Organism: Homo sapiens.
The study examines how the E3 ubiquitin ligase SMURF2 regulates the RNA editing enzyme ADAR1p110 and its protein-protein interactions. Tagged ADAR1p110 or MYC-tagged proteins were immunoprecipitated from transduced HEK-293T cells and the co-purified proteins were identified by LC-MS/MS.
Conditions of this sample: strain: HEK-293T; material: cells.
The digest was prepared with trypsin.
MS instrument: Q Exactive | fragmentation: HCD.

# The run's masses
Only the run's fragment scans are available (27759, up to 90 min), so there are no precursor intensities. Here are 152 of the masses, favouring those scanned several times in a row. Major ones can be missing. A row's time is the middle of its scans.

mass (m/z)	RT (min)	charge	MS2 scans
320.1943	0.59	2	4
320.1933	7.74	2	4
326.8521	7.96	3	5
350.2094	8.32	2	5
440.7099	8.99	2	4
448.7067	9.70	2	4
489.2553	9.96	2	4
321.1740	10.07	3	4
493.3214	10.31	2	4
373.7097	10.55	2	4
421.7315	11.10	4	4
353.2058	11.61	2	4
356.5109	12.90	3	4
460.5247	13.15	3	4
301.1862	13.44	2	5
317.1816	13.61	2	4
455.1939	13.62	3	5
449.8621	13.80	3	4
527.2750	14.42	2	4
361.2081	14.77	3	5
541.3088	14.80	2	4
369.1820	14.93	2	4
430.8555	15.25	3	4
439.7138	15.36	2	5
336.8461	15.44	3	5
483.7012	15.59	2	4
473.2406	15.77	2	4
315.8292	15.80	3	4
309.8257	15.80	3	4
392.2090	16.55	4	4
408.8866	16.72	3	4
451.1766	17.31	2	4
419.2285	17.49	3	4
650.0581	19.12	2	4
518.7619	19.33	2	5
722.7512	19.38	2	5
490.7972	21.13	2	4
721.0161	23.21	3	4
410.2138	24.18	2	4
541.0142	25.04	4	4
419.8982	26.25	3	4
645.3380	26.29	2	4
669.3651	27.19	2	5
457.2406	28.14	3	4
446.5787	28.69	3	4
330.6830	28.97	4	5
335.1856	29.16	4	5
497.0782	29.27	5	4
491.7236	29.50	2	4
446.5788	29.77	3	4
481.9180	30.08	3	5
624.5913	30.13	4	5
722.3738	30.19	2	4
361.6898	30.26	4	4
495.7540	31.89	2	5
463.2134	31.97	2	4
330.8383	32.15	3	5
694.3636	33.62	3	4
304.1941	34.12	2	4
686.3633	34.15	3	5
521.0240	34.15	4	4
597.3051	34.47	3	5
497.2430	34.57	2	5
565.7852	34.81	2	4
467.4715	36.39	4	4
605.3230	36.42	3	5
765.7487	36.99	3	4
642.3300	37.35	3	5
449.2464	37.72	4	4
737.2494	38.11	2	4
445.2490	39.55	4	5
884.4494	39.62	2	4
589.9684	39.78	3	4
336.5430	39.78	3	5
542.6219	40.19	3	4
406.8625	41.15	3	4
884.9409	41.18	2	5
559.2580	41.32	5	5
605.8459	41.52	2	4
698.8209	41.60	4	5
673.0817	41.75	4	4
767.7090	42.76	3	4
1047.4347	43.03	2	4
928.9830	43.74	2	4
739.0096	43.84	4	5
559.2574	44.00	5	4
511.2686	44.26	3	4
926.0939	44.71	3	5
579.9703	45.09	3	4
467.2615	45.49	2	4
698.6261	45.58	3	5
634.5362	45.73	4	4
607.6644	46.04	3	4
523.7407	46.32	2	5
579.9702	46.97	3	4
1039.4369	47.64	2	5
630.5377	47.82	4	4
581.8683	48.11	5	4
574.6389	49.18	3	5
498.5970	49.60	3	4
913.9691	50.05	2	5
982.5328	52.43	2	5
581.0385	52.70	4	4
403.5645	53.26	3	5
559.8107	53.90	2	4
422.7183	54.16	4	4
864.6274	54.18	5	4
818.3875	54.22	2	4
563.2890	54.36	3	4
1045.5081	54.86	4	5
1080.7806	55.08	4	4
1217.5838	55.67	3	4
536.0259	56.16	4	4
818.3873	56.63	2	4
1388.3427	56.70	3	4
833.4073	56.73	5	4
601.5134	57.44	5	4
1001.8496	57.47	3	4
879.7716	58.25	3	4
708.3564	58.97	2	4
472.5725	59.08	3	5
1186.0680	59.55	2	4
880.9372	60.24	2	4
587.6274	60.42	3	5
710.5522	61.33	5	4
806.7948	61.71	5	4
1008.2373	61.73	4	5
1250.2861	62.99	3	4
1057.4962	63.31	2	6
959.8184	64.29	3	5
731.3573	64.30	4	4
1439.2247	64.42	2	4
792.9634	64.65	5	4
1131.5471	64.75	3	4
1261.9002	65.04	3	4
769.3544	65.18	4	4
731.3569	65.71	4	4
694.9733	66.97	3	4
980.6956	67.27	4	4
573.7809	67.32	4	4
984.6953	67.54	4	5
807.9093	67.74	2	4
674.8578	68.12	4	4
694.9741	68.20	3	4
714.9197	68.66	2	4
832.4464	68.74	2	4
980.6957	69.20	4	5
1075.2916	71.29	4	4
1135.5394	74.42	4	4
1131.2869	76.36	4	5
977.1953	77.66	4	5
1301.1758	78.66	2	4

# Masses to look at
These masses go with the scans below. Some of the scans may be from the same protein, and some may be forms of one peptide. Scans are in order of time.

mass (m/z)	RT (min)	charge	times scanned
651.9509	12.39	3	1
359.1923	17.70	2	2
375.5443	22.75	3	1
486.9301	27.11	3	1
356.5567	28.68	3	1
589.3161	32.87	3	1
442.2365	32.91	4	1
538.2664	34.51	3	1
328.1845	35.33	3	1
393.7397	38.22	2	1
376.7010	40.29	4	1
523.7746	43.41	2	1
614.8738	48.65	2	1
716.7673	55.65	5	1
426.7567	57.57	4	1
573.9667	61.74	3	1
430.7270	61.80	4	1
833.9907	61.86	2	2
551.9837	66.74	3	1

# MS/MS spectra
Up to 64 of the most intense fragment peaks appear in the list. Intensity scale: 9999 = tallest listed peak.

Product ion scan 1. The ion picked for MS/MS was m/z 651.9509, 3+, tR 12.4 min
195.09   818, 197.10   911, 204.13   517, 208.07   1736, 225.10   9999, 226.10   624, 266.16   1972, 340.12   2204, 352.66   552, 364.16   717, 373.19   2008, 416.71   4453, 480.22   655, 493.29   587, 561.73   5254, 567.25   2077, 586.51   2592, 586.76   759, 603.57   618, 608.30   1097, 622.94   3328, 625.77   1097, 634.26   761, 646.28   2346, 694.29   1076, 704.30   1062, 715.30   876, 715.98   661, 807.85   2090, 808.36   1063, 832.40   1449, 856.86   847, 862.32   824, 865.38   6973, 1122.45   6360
Leading candidate: SHDGAVHKPYNC(+57.02)SHC(+57.02)GK
Match confidence: 0.99
Protein: Myc-associated zinc finger protein (MAZ, P56270)
Interpreted peaks:
ion	m/z
b2	225.10
y15++	865.38
y9	1122.45
y9++	561.73
b8++	416.71
y16+++	622.94
precursor-NH3+++	646.28
b3	340.12
y14++	807.85
b6	567.25
int HK	266.16
b8	832.40
y10++	625.77
y11++	694.29
b7	704.30
a2	197.10
y15-NH3++	856.86
y7	862.32
y3	364.16
b7++	352.66
y2	204.13

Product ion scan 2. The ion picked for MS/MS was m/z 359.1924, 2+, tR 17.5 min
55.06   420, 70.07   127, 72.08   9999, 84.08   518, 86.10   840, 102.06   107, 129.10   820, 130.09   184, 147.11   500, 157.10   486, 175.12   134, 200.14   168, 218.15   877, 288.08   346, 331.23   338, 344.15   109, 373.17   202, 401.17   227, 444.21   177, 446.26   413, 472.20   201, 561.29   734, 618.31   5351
Leading candidate: VGDDIAK
Match confidence: 0.99
Protein: Large ribosomal subunit protein uL11 (RPL12, P30050)
Interpreted peaks:
ion	m/z
immonium V	72.08
y6	618.31
y2	218.15
immonium L/I	86.10
a2	129.10
y5	561.29
immonium K-NH3	84.08
y1	147.11
b2	157.10
y4	446.26
int GDD	288.08
y3	331.23
int GDDI	401.17
y1-NH3	130.09
y2-H2O	200.14
int DDI	344.15

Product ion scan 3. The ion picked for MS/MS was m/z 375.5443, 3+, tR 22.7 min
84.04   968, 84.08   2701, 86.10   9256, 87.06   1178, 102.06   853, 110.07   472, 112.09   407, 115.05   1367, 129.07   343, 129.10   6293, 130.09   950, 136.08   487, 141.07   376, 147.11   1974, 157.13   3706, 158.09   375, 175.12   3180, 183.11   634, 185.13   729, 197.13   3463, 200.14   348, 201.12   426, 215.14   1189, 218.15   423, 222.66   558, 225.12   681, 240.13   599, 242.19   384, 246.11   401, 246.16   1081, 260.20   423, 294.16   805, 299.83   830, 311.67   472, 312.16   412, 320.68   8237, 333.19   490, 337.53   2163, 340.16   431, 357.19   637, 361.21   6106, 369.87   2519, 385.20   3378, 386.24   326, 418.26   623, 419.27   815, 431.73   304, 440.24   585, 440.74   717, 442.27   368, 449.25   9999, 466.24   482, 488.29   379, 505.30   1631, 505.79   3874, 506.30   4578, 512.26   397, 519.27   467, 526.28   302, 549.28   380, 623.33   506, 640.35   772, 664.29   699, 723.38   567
Leading candidate: (+43.01)-ALKEPPRDR
Match confidence: 0.75
Protein: Large ribosomal subunit protein uL11 (RPL12, P30050), if the peptide is right
Interpreted peaks:
ion	m/z
y7++	449.25
immonium L/I	86.10
y5++	320.68
y8++	505.79
y6++	385.20
y1	175.12
immonium K-NH3	84.08
precursor-NH3+++	369.87
y8+++	337.53
b1	115.05
a1	87.06
immonium E-H2O	84.04
immonium E	102.06
y7+++	299.83
y5	640.35
y7-NH3++	440.74
y7-H2O++	440.24
y5-NH3	623.33
int PPRD	466.24
y5-H2O++	311.67
y5-NH3++	312.16
immonium R-NH3	112.09
int LK	242.19
y1-NH3	158.09
a2	200.14
y4-NH3	526.28

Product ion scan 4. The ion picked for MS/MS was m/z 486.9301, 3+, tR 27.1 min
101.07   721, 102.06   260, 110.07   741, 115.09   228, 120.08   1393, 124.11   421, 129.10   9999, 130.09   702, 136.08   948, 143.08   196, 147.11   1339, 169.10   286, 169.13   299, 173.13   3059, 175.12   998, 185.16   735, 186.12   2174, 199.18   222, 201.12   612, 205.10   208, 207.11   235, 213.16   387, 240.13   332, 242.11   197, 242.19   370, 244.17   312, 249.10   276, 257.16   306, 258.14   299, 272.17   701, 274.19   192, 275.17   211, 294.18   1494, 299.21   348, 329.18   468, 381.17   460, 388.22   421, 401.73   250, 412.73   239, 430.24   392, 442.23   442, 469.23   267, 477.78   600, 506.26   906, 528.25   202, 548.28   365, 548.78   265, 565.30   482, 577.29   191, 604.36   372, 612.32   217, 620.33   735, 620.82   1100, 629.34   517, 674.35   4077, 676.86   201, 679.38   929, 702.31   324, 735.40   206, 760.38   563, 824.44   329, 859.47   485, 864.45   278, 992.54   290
Leading candidate: TVQHKEAEFLQK via the M+1 peak
Match confidence: 0.99
Protein: Phosphatidylinositol 4-phosphate 5-kinase type-1 alpha (PIP5K1A, Q99755) (or a close relative)
Interpreted peaks:
ion	m/z
y1-H2O	129.10
a2	173.13
immonium F	120.08
y1	147.11
y10-NH3++	620.82
immonium H	110.07
y10-H2O++	620.33
immonium Q	101.07
y1-NH3	130.09
b2	201.12
y10++	629.34
y9++	565.30
b3	329.18
y2-H2O	257.16
y2-NH3	258.14
y8	992.54
y7	864.45
immonium E	102.06
y2	275.17
y6	735.40

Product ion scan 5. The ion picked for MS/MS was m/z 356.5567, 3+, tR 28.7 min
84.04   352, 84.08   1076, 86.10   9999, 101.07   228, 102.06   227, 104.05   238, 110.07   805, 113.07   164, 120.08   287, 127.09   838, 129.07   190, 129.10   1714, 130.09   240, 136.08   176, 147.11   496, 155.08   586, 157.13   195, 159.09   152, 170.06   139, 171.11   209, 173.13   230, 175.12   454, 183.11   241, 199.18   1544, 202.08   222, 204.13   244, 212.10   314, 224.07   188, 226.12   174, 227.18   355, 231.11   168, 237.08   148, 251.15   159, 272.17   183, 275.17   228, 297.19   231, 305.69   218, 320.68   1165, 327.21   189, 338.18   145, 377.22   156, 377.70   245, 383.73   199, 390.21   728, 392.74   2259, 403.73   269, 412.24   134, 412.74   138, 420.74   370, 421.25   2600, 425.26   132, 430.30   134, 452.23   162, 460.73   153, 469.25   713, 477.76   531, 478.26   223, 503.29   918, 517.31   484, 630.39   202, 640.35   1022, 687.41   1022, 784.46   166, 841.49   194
Leading candidate: ILGPGLNKAGK
Match confidence: 0.99
Protein: Large ribosomal subunit protein uL1 (RPL10A, P62906)
Interpreted peaks:
ion	m/z
immonium L/I	86.10
y9++	421.25
y8++	392.74
y1-H2O	129.10
a2	199.18
immonium K-NH3	84.08
y7	687.41
int GP-CO	127.09
int GP	155.08
y1	147.11
y5	517.31
b2	227.18
int GPG	212.10
y2	204.13
y1-NH3	130.09
int AG-CO	101.07
y3	275.17
int LG	171.11
y6	630.39
y9	841.49
int AG	129.07
y8	784.46
y9-NH3++	412.74

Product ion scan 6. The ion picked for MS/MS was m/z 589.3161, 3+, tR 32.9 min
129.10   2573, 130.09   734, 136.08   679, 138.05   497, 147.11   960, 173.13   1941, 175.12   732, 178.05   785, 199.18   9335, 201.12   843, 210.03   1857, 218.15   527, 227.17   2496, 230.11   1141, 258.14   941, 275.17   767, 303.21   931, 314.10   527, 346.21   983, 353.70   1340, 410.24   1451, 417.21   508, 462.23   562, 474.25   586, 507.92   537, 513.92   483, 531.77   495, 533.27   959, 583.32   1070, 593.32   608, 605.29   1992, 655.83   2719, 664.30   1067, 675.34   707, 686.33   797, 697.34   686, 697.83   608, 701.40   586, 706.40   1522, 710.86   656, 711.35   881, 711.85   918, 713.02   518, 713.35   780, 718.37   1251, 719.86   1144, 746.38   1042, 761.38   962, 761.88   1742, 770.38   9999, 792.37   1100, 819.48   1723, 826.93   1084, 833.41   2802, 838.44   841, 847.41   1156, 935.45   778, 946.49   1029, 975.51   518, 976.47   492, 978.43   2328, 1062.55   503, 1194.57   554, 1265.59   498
Leading candidate: LITQTFSHHNQLAQK
Match confidence: 0.99
Protein: Nuclear migration protein nudC (NUDC, Q9Y266)
Interpreted peaks:
ion	m/z
y13++	770.38
a2	199.18
y11++	655.83
y1-H2O	129.10
b2	227.17
y13-NH3++	761.88
y12++	719.86
int TQ	230.11
y14++	826.93
precursor-H2O+++	583.32
b13++	746.38
y3	346.21
y13-H2O++	761.38
y1	147.11
y2-NH3	258.14
y12-NH3++ M+1	711.85
y12-NH3++	711.35
y7	838.44
y2	275.17
y1-NH3	130.09
b12++	710.86
y6	701.40
y8	975.51
y9	1062.55
y9++	531.77
y13+++	513.92

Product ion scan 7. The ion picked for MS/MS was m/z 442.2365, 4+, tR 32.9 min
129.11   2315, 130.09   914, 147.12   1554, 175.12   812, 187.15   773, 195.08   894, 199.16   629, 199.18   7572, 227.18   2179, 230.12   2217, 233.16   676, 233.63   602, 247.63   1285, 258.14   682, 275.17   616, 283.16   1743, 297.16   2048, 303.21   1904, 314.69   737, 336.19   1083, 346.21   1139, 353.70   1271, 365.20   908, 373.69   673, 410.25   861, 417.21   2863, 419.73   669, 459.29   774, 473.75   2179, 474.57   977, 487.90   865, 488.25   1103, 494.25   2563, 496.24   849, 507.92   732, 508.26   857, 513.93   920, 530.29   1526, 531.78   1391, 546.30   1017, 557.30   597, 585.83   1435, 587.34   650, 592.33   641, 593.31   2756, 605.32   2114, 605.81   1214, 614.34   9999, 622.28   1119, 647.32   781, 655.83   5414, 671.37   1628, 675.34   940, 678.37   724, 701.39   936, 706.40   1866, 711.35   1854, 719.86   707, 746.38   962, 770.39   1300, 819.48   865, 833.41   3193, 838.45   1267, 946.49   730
The same neutral mass as scan 6, at another charge and at about the same time. The peaks in common include scan 6's y3, y6, y7, y9++, y11++, y12++, y13++ and y13+++.
Leading candidate: LITQTFSHHNQLAQK
Match confidence: 0.90
Protein: Nuclear migration protein nudC (NUDC, Q9Y266)
Interpreted peaks:
ion	m/z
y11++	655.83
b2	227.18
y12-NH3++	711.35
y1	147.12
y9++	531.78
y13++	770.39
y7	838.45
y3	346.21
y8++	488.25
y6	701.39
y13+++	513.93
y11-NH3++	647.32
y4	459.29
y12++	719.86
y2-NH3	258.14
y7++	419.73
y2	275.17
Likely also present: ARHEVLLISAEQDKR, charge 4, m/z 442.00; its peaks: y2 303.21, b3 365.20, b4 494.25, y4 546.30, b5 593.31, y5 675.34, b6 706.40, y6 746.38, b7 819.48, y7 833.41, y8 946.49

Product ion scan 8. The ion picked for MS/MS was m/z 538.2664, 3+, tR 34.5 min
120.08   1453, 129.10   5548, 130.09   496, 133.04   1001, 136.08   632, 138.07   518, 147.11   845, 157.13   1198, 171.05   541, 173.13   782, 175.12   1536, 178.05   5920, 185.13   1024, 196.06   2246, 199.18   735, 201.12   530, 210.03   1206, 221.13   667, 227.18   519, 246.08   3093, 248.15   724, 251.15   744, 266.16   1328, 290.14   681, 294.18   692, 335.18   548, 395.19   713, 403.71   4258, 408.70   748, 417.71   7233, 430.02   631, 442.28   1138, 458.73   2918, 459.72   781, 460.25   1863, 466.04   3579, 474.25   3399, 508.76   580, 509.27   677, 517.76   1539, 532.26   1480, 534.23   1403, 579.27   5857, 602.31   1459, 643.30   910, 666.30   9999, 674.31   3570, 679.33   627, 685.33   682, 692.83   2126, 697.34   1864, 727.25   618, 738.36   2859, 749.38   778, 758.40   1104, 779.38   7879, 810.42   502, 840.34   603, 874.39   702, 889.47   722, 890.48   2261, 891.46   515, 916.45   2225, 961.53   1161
Leading candidate: HKNMSVHLSPC(+57.02)FR
Match confidence: 0.99
Protein: Small ribosomal subunit protein uS17 (RPS11, P62280)
Interpreted peaks:
ion	m/z
y5	666.30
y6	779.38
b7++	417.71
y4	579.27
y11++	674.31
b8++	474.25
y7++	458.73
y12++	738.36
y7	916.45
b6	697.34
b9++	517.76
y1	175.12
precursor-H2O+++	532.26
immonium F	120.08
b2	266.16
immonium C(cam)	133.04
int LS-CO	173.13
b7-H2O++	408.70
int HL	251.15
b2-H2O	248.15
y4++	290.14
b6-H2O	679.33
b9-H2O++	508.76
int LS	201.12

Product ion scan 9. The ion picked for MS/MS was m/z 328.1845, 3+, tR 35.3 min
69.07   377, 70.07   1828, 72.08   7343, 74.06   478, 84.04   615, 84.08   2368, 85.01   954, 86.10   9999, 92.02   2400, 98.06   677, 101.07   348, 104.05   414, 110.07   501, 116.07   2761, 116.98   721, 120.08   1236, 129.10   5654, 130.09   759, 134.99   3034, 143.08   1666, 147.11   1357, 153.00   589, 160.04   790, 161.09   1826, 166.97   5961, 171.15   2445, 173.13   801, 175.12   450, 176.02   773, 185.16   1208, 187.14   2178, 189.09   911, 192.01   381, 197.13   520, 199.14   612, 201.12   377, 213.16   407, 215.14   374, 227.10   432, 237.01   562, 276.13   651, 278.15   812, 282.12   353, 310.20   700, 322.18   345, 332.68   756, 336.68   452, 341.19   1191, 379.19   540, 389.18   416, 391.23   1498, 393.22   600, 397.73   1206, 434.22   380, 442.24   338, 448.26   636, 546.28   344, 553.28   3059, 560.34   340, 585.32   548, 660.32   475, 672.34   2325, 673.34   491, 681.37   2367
Leading candidate: STIKFQMK
Match confidence: 0.99
Protein: Large ribosomal subunit protein uL1 (RPL10A, P62906)
Interpreted peaks:
ion	m/z
immonium L/I	86.10
y1-H2O	129.10
y4	553.28
immonium K-NH3	84.08
y5	681.37
a2	161.09
y1	147.11
immonium F	120.08
y6++	397.73
y5++	341.19
b2	189.09
y2	278.15
y1-NH3	130.09
y5-NH3++	332.68
y7++	448.26
immonium Q-NH3	84.04
y1++	74.06
immonium M	104.05
immonium Q	101.07
precursor-H2O+++	322.18

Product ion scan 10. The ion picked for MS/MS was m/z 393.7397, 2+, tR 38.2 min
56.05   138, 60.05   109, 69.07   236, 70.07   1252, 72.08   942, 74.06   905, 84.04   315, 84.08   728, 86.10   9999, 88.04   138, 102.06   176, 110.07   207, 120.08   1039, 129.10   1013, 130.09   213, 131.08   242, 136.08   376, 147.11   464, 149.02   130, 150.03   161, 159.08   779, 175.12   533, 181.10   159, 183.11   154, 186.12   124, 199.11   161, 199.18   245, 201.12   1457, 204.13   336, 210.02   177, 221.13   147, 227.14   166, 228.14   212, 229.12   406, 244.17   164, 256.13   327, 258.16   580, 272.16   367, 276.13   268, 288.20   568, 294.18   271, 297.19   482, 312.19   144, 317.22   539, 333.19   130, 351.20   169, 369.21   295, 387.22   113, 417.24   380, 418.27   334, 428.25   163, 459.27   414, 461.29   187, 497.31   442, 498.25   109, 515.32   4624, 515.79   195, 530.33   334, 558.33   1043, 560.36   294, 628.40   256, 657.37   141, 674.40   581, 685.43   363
Leading candidate: TGIPTLGK
Match confidence: 0.99
Protein: Bifunctional methylenetetrahydrofolate dehydrogenase/cyclohydrolase, mitochondrial (MTHFD2, P13995)
Interpreted peaks:
ion	m/z
immonium L/I	86.10
y5	515.32
y4-NH3++	201.12
immonium P	70.07
y1-H2O	129.10
a1	74.06
b2	159.08
immonium K-NH3	84.08
y5++	258.16
y3	317.22
y1	147.11
y5-H2O	497.31
b3	272.16
y2	204.13
y4	418.27
b4	369.21
int IPT-H2O	294.18
y6	628.40
a2	131.08
y1-NH3	130.09
b4-H2O	351.20
a3	244.17
int PT	199.11
int PT-H2O	181.10
int IPT	312.19
y2-H2O	186.12

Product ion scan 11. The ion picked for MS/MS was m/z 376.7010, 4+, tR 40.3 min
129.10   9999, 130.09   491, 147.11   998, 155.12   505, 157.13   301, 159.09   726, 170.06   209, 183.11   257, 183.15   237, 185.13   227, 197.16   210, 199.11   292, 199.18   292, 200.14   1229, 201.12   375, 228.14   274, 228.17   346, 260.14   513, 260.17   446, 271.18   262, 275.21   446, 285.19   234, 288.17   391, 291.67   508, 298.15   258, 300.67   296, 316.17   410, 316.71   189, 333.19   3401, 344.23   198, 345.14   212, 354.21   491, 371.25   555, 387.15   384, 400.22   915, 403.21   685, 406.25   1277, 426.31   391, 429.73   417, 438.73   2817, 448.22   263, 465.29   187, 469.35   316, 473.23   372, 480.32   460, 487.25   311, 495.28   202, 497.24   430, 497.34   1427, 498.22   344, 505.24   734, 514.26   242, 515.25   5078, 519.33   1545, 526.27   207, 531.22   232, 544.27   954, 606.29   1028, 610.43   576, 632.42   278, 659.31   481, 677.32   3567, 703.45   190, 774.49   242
Leading candidate: KVGDDIAKATGDWK
Match confidence: 0.99
Protein: Large ribosomal subunit protein uL11 (RPL12, P30050)
Interpreted peaks:
ion	m/z
y1-H2O	129.10
b5	515.25
y6	677.32
y2	333.19
y8++	438.73
int AK	200.14
y5	606.29
y1	147.11
y10-NH3++	544.27
b4	400.22
y4	505.24
immonium W	159.09
y7++	403.21
y1-NH3	130.09
y6-H2O	659.31
b5-H2O	497.24
y8-H2O++	429.73
y2-NH3	316.17
int VGDD	387.15
b2	228.17
b5-NH3	498.22
a5	487.25
int IA-CO	157.13
y3	448.22
int AKA	271.18
b3	285.19
int IA	185.13
int ATGD	345.14
y9++	495.28
Likely also present: KILAAIIMKK, charge 3, m/z 376.92; its peaks: y2 275.21, y3 406.25, b4 426.31, b5 497.34, y4 519.33, b6 610.43, y5 632.42, y6 703.45, y7 774.49

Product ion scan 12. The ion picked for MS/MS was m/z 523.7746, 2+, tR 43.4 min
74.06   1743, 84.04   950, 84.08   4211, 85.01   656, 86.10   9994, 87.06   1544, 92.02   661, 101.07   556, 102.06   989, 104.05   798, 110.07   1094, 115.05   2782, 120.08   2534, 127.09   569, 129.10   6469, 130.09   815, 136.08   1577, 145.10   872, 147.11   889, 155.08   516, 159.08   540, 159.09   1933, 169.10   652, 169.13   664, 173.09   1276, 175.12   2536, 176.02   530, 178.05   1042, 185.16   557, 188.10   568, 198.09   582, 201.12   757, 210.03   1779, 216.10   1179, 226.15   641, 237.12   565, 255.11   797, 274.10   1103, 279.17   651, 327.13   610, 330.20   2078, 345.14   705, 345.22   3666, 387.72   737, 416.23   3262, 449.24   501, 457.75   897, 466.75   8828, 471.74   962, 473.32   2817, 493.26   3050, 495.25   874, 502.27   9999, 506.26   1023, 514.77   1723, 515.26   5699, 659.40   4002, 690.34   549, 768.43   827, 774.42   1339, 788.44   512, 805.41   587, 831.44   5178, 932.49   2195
Leading candidate: (+43.01)-ATGDWKGLR
Match confidence: 0.85
Protein: Large ribosomal subunit protein uL11 (RPL12, P30050)
Interpreted peaks:
ion	m/z
immonium L/I	86.10
y8++	466.75
precursor-NH3++	515.26
y7	831.44
immonium K-NH3	84.08
y5	659.40
y3	345.22
y7++	416.23
y4	473.32
b1	115.05
y1	175.12
y8	932.49
y5++	330.20
immonium W	159.09
immonium T	74.06
precursor-H2O++	514.77
a1	87.06
y6	774.42
b2	216.10
int TGD	274.10
y8-H2O++	457.75
b3-H2O	255.11
y6++	387.72
b2-H2O	198.09
a2	188.10
int TG	159.08

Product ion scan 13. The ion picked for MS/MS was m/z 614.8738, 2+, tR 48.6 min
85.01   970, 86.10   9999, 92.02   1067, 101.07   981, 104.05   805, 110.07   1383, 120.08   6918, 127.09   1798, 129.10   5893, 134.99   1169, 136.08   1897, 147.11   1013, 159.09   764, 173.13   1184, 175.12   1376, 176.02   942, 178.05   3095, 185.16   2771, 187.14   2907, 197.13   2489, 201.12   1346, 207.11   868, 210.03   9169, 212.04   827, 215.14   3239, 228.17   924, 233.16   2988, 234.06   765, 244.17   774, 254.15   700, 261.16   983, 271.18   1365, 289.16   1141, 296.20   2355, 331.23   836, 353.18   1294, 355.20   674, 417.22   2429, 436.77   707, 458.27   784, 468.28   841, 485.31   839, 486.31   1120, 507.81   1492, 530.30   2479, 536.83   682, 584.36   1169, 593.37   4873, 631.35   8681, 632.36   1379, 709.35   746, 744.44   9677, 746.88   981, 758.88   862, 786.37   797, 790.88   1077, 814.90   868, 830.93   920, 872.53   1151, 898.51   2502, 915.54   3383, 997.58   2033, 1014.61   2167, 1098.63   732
Leading candidate: ITVK(+43.01)LTIQNR
Match confidence: 0.90
Protein: Large ribosomal subunit protein uL11 (RPL12, P30050)
Interpreted peaks:
ion	m/z
immonium L/I	86.10
y6	744.44
y5	631.35
y7	915.54
b2	215.14
a2	187.14
y7-NH3	898.51
b2-H2O	197.13
y4	530.30
y3	417.22
b3-H2O	296.20
y8	1014.61
y8-NH3	997.58
y8++	507.81
y1	175.12
int VK(+43.01)	271.18
int TV	201.12
int TV-CO	173.13
y2	289.16
immonium Q	101.07
b4-NH3	468.28
b4	485.31
y7++	458.27
y9-NH3	1098.63

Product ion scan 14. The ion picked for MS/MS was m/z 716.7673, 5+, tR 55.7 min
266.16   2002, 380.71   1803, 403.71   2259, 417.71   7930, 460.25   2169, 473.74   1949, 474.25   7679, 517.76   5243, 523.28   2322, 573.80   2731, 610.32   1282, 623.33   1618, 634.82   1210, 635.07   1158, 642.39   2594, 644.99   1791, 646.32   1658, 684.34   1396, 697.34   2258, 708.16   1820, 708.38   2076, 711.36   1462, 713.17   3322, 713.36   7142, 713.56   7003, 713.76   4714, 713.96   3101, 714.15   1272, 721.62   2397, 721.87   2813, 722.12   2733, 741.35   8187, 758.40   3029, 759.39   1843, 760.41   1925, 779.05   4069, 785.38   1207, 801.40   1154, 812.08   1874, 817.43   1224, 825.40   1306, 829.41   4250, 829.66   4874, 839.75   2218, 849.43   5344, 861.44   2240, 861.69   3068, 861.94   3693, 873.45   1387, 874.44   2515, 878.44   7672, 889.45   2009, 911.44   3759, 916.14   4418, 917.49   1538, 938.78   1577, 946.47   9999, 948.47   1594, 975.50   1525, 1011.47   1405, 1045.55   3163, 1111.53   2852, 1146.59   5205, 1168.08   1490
Against scan 8, this peptide measures about 1967.02 Da heavier. Shared peaks include that scan's b2, b6, b7++, b8++ and b9++.
Leading candidate: HKNMSVHLSPC(+57.02)FRDVQIGDIVTVGEC(+57.02)RPLSK
Match confidence: 0.90
Protein: Small ribosomal subunit protein uS17 (RPS11, P62280)
Interpreted peaks:
ion	m/z
y8	946.47
b19+++	741.35
b7++	417.71
b8++	474.25
y23+++	878.44
precursor-NH3^5	713.36
precursor-NH3^5 M+1	713.56
y22+++	849.43
b9++	517.76
y10	1146.59
precursor-NH3^5 M+2	713.76
y24+++	916.14
b20+++	779.05
precursor-H2O^5	713.17
y9	1045.55
precursor-NH3^5 M+3	713.96
b19++	1111.53
y10++	573.80
y9++	523.28
b6	697.34
y7	889.45
b2	266.16
y8++	473.74
y6	760.41
b21+++	812.08
y6++	380.71
y11++	623.33
b20++	1168.08

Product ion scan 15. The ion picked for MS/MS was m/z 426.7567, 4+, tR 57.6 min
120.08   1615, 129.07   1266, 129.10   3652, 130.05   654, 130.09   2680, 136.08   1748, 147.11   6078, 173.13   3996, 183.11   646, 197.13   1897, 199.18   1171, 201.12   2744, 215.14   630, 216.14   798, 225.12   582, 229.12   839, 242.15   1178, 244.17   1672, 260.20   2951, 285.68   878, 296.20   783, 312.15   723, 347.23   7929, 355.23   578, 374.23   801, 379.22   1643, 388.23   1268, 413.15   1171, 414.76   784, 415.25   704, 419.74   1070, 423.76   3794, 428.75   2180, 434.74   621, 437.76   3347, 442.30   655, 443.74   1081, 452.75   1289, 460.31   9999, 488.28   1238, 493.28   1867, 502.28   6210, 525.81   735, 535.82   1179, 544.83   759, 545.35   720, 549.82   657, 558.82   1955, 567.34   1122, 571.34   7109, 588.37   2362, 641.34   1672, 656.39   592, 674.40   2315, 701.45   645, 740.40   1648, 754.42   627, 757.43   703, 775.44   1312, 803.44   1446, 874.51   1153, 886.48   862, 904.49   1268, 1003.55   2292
Leading candidate: RKFLETVELQISLK
Match confidence: 0.99
Protein: Large ribosomal subunit protein uL1 (RPL10A, P62906)
Interpreted peaks:
ion	m/z
y4	460.31
y3	347.23
y5-NH3	571.34
b8++	502.28
y1	147.11
int TV-CO	173.13
y1-H2O	129.10
b7++	437.76
y2	260.20
int TV	201.12
y1-NH3	130.09
y5	588.37
b5	674.40
b8	1003.55
b7-H2O++	428.75
b9++	558.82
b8-H2O++	493.28
b6-H2O++	379.22
immonium F	120.08
b6	775.44
b6++	388.23
int LQ	242.15
b7	874.51
y5-H2O++	285.68
int VE	229.12
b6-H2O	757.43
b9-H2O++	549.82
y4-H2O	442.30
int TV-H2O	183.11
y6	701.45
b5-H2O	656.39
int LQI	355.23

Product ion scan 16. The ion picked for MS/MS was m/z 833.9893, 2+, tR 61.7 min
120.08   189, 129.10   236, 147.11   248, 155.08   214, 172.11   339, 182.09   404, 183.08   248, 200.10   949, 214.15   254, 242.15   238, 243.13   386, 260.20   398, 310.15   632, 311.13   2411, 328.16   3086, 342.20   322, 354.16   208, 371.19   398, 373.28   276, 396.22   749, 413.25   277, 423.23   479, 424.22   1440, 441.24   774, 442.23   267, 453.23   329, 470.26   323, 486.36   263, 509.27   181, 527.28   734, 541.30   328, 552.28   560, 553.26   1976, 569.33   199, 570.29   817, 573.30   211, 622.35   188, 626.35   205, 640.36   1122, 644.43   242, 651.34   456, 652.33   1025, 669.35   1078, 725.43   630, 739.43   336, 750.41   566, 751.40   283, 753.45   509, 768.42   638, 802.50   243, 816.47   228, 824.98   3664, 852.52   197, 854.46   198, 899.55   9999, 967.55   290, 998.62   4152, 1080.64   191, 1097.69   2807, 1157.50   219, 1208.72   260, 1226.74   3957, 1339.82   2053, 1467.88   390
Leading candidate: QAQIEVVPSASALIIK
Match confidence: 0.99
Protein: Large ribosomal subunit protein uL11 (RPL12, P30050)
Interpreted peaks:
ion	m/z
y9	899.55
y10	998.62
y12	1226.74
precursor-H2O++	824.98
b3	328.16
y11	1097.69
b3-NH3	311.13
y13	1339.82
b5-NH3	553.26
b4-NH3	424.22
b6	669.35
b6-NH3	652.33
b2	200.10
b5	570.29
b4	441.24
int PSASAL	527.28
b7	768.42
b3-H2O	310.15
y14-H2O++	725.43
b7-H2O	750.41
b5-H2O	552.28
b4-H2O	423.23
b6-H2O	651.34
b2-H2O	182.09
int QIE	371.19
y2	260.20
y14	1467.88
int IE	243.13
a2	172.11
int IEV	342.20
b7-NH3	751.40
a4	413.25
y3	373.28
int AQIE	442.23
y4	486.36
y12-H2O	1208.72
int QI-CO	214.15
b2-NH3	183.08
y1	147.11
y8	802.50
y6	644.43
int QI	242.15
y1-H2O	129.10

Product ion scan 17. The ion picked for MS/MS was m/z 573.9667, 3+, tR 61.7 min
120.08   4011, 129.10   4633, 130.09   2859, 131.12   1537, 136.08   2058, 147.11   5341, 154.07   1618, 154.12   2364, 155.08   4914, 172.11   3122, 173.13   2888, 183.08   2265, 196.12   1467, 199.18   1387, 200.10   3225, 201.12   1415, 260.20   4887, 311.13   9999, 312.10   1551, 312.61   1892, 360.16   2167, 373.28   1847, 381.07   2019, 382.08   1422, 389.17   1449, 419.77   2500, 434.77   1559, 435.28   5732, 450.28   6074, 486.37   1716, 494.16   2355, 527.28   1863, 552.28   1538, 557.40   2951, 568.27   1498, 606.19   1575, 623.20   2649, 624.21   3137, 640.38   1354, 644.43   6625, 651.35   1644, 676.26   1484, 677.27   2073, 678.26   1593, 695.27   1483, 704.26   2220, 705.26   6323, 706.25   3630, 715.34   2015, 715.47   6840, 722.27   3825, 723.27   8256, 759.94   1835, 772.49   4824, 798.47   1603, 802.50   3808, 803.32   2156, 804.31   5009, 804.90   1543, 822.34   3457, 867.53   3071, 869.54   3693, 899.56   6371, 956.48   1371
Leading candidate: no reliable match

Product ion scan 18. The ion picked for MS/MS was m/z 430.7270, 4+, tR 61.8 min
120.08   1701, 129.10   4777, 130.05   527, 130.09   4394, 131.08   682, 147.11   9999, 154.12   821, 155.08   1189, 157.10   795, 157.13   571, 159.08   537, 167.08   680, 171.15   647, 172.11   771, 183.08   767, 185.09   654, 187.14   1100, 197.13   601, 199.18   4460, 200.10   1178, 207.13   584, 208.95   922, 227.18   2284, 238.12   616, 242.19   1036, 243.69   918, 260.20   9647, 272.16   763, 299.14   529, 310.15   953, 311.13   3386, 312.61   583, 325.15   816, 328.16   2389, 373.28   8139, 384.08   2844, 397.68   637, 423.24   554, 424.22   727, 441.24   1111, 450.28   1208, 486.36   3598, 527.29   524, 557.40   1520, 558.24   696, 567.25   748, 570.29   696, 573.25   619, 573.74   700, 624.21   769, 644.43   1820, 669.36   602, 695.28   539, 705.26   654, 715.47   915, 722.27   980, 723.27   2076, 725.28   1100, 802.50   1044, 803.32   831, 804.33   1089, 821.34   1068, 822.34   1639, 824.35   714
Relative to scan 16, the neutral mass is about 52.91 Da heavier. Recurring here: that scan's b3, b4, y1, y2, y3, y4, y6 and y8. Shifted by that mass: scan 16's b6 to 722.27, b7 to 821.34.
Leading candidate: QAQIEVVPSASALIIK with an iron(III) ion in place of three protons (+52.911 Da) (unlocalised)
Match confidence: 0.90
Protein: Large ribosomal subunit protein uL11 (RPL12, P30050)
Interpreted peaks:
ion	m/z
y1	147.11
y2	260.20
y3	373.28
y1-H2O	129.10
int LI-CO	199.18
y1-NH3	130.09
y4	486.36
b3-NH3	311.13
b3	328.16
int LI	227.18
y6	644.43
y5	557.40
y9++	450.28
b2	200.10
b4	441.24
y3++	187.14
b7	821.34
y8	802.50
y2-H2O	242.19
b6	722.27
b3-H2O	310.15
y4++	243.69
y7	715.47
b7-H2O	803.32
int PS-CO	157.10
a2	172.11
b2-NH3	183.08
int SAL	272.16
b4-NH3	424.22
int SA-CO	131.08
int PS-H2O	167.08
int PS	185.09
int VP	197.13
b4-H2O	423.24
int SA	159.08

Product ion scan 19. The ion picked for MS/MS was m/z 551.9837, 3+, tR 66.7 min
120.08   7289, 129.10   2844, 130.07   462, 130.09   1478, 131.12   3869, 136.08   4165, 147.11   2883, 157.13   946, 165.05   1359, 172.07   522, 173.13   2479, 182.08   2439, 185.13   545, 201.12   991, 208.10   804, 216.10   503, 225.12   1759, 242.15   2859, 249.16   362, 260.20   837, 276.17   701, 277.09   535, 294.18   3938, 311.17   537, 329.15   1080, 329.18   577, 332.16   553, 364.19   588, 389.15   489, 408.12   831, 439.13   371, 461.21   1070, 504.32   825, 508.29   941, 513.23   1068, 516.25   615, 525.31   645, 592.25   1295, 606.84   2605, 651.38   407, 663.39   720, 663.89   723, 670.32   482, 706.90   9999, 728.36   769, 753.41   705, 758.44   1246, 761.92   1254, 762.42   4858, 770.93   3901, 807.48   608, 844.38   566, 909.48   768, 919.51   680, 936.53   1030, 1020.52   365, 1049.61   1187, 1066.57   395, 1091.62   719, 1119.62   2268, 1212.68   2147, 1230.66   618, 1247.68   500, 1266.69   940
Leading candidate: IQSIYLERFPIFK
Match confidence: 0.99
Protein: U3 small nucleolar RNA-associated protein 18 homolog (UTP18, Q9Y5J1)
Interpreted peaks:
ion	m/z
y11++	706.90
immonium F	120.08
y12-NH3++	762.42
immonium Y	136.08
y2	294.18
y12++	770.93
y1	147.11
b2	242.15
y1-H2O	129.10
y9++	606.84
int SI-CO	173.13
y9	1212.68
b2-NH3	225.12
y1-NH3	130.09
y12-H2O++	761.92
y8	1049.61
y7	936.53
int SI	201.12
y4	504.32
y10++ M+1	663.89
y10++	663.39
y2-H2O	276.17
y7-NH3	919.51
y8++	525.31
b10-NH3	1230.66
y6	807.48
int SIY	364.19
b3	329.18
b3-H2O	311.17
int QS	216.10
b10	1247.68
y5	651.38

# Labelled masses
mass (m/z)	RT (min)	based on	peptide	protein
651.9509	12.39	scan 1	SHDGAVHKPYNC(+57.02)SHC(+57.02)GK	MAZ
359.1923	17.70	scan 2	VGDDIAK	RPL12
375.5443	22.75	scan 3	(+43.01)-ALKEPPRDR (uncertain)	RPL12, if the peptide is right
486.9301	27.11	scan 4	TVQHKEAEFLQK via the M+1 peak	PIP5K1A (or a close relative)
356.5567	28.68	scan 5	ILGPGLNKAGK	RPL10A
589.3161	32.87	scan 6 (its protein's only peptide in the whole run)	LITQTFSHHNQLAQK	NUDC (rests on one peptide)
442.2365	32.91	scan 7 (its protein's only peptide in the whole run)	LITQTFSHHNQLAQK	NUDC (rests on one peptide)
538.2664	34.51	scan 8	HKNMSVHLSPC(+57.02)FR	RPS11
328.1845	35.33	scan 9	STIKFQMK	RPL10A
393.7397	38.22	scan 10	TGIPTLGK	MTHFD2
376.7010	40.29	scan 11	KVGDDIAKATGDWK	RPL12
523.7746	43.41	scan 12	(+43.01)-ATGDWKGLR	RPL12
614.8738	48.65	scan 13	ITVK(+43.01)LTIQNR	RPL12
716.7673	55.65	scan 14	HKNMSVHLSPC(+57.02)FRDVQIGDIVTVGEC(+57.02)RPLSK	RPS11
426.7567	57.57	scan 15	RKFLETVELQISLK	RPL10A
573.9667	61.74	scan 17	no label	-
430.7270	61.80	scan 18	QAQIEVVPSASALIIK and an iron(III) ion in place of three protons (+52.911 Da), position not fixed by the fragments	RPL12
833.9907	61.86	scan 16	QAQIEVVPSASALIIK	RPL12
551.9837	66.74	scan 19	IQSIYLERFPIFK	UTP18

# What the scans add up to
- Scans 2, 11, 12, 13, 16 and 18: 5 peptides of Large ribosomal subunit protein uL11 (RPL12, P30050). These scans cover residues 41-83 of its 165 residues. Scan 3 may belong here too.
- Scans 5, 9 and 15: 3 peptides of Large ribosomal subunit protein uL1 (RPL10A, P62906). These scans cover residues 26-39, 123-133 and 153-160 of its 217 residues.
- Scans 8 and 14: 2 peptides of Small ribosomal subunit protein uS17 (RPS11, P62280). These scans cover residues 106-136 of its 158 residues.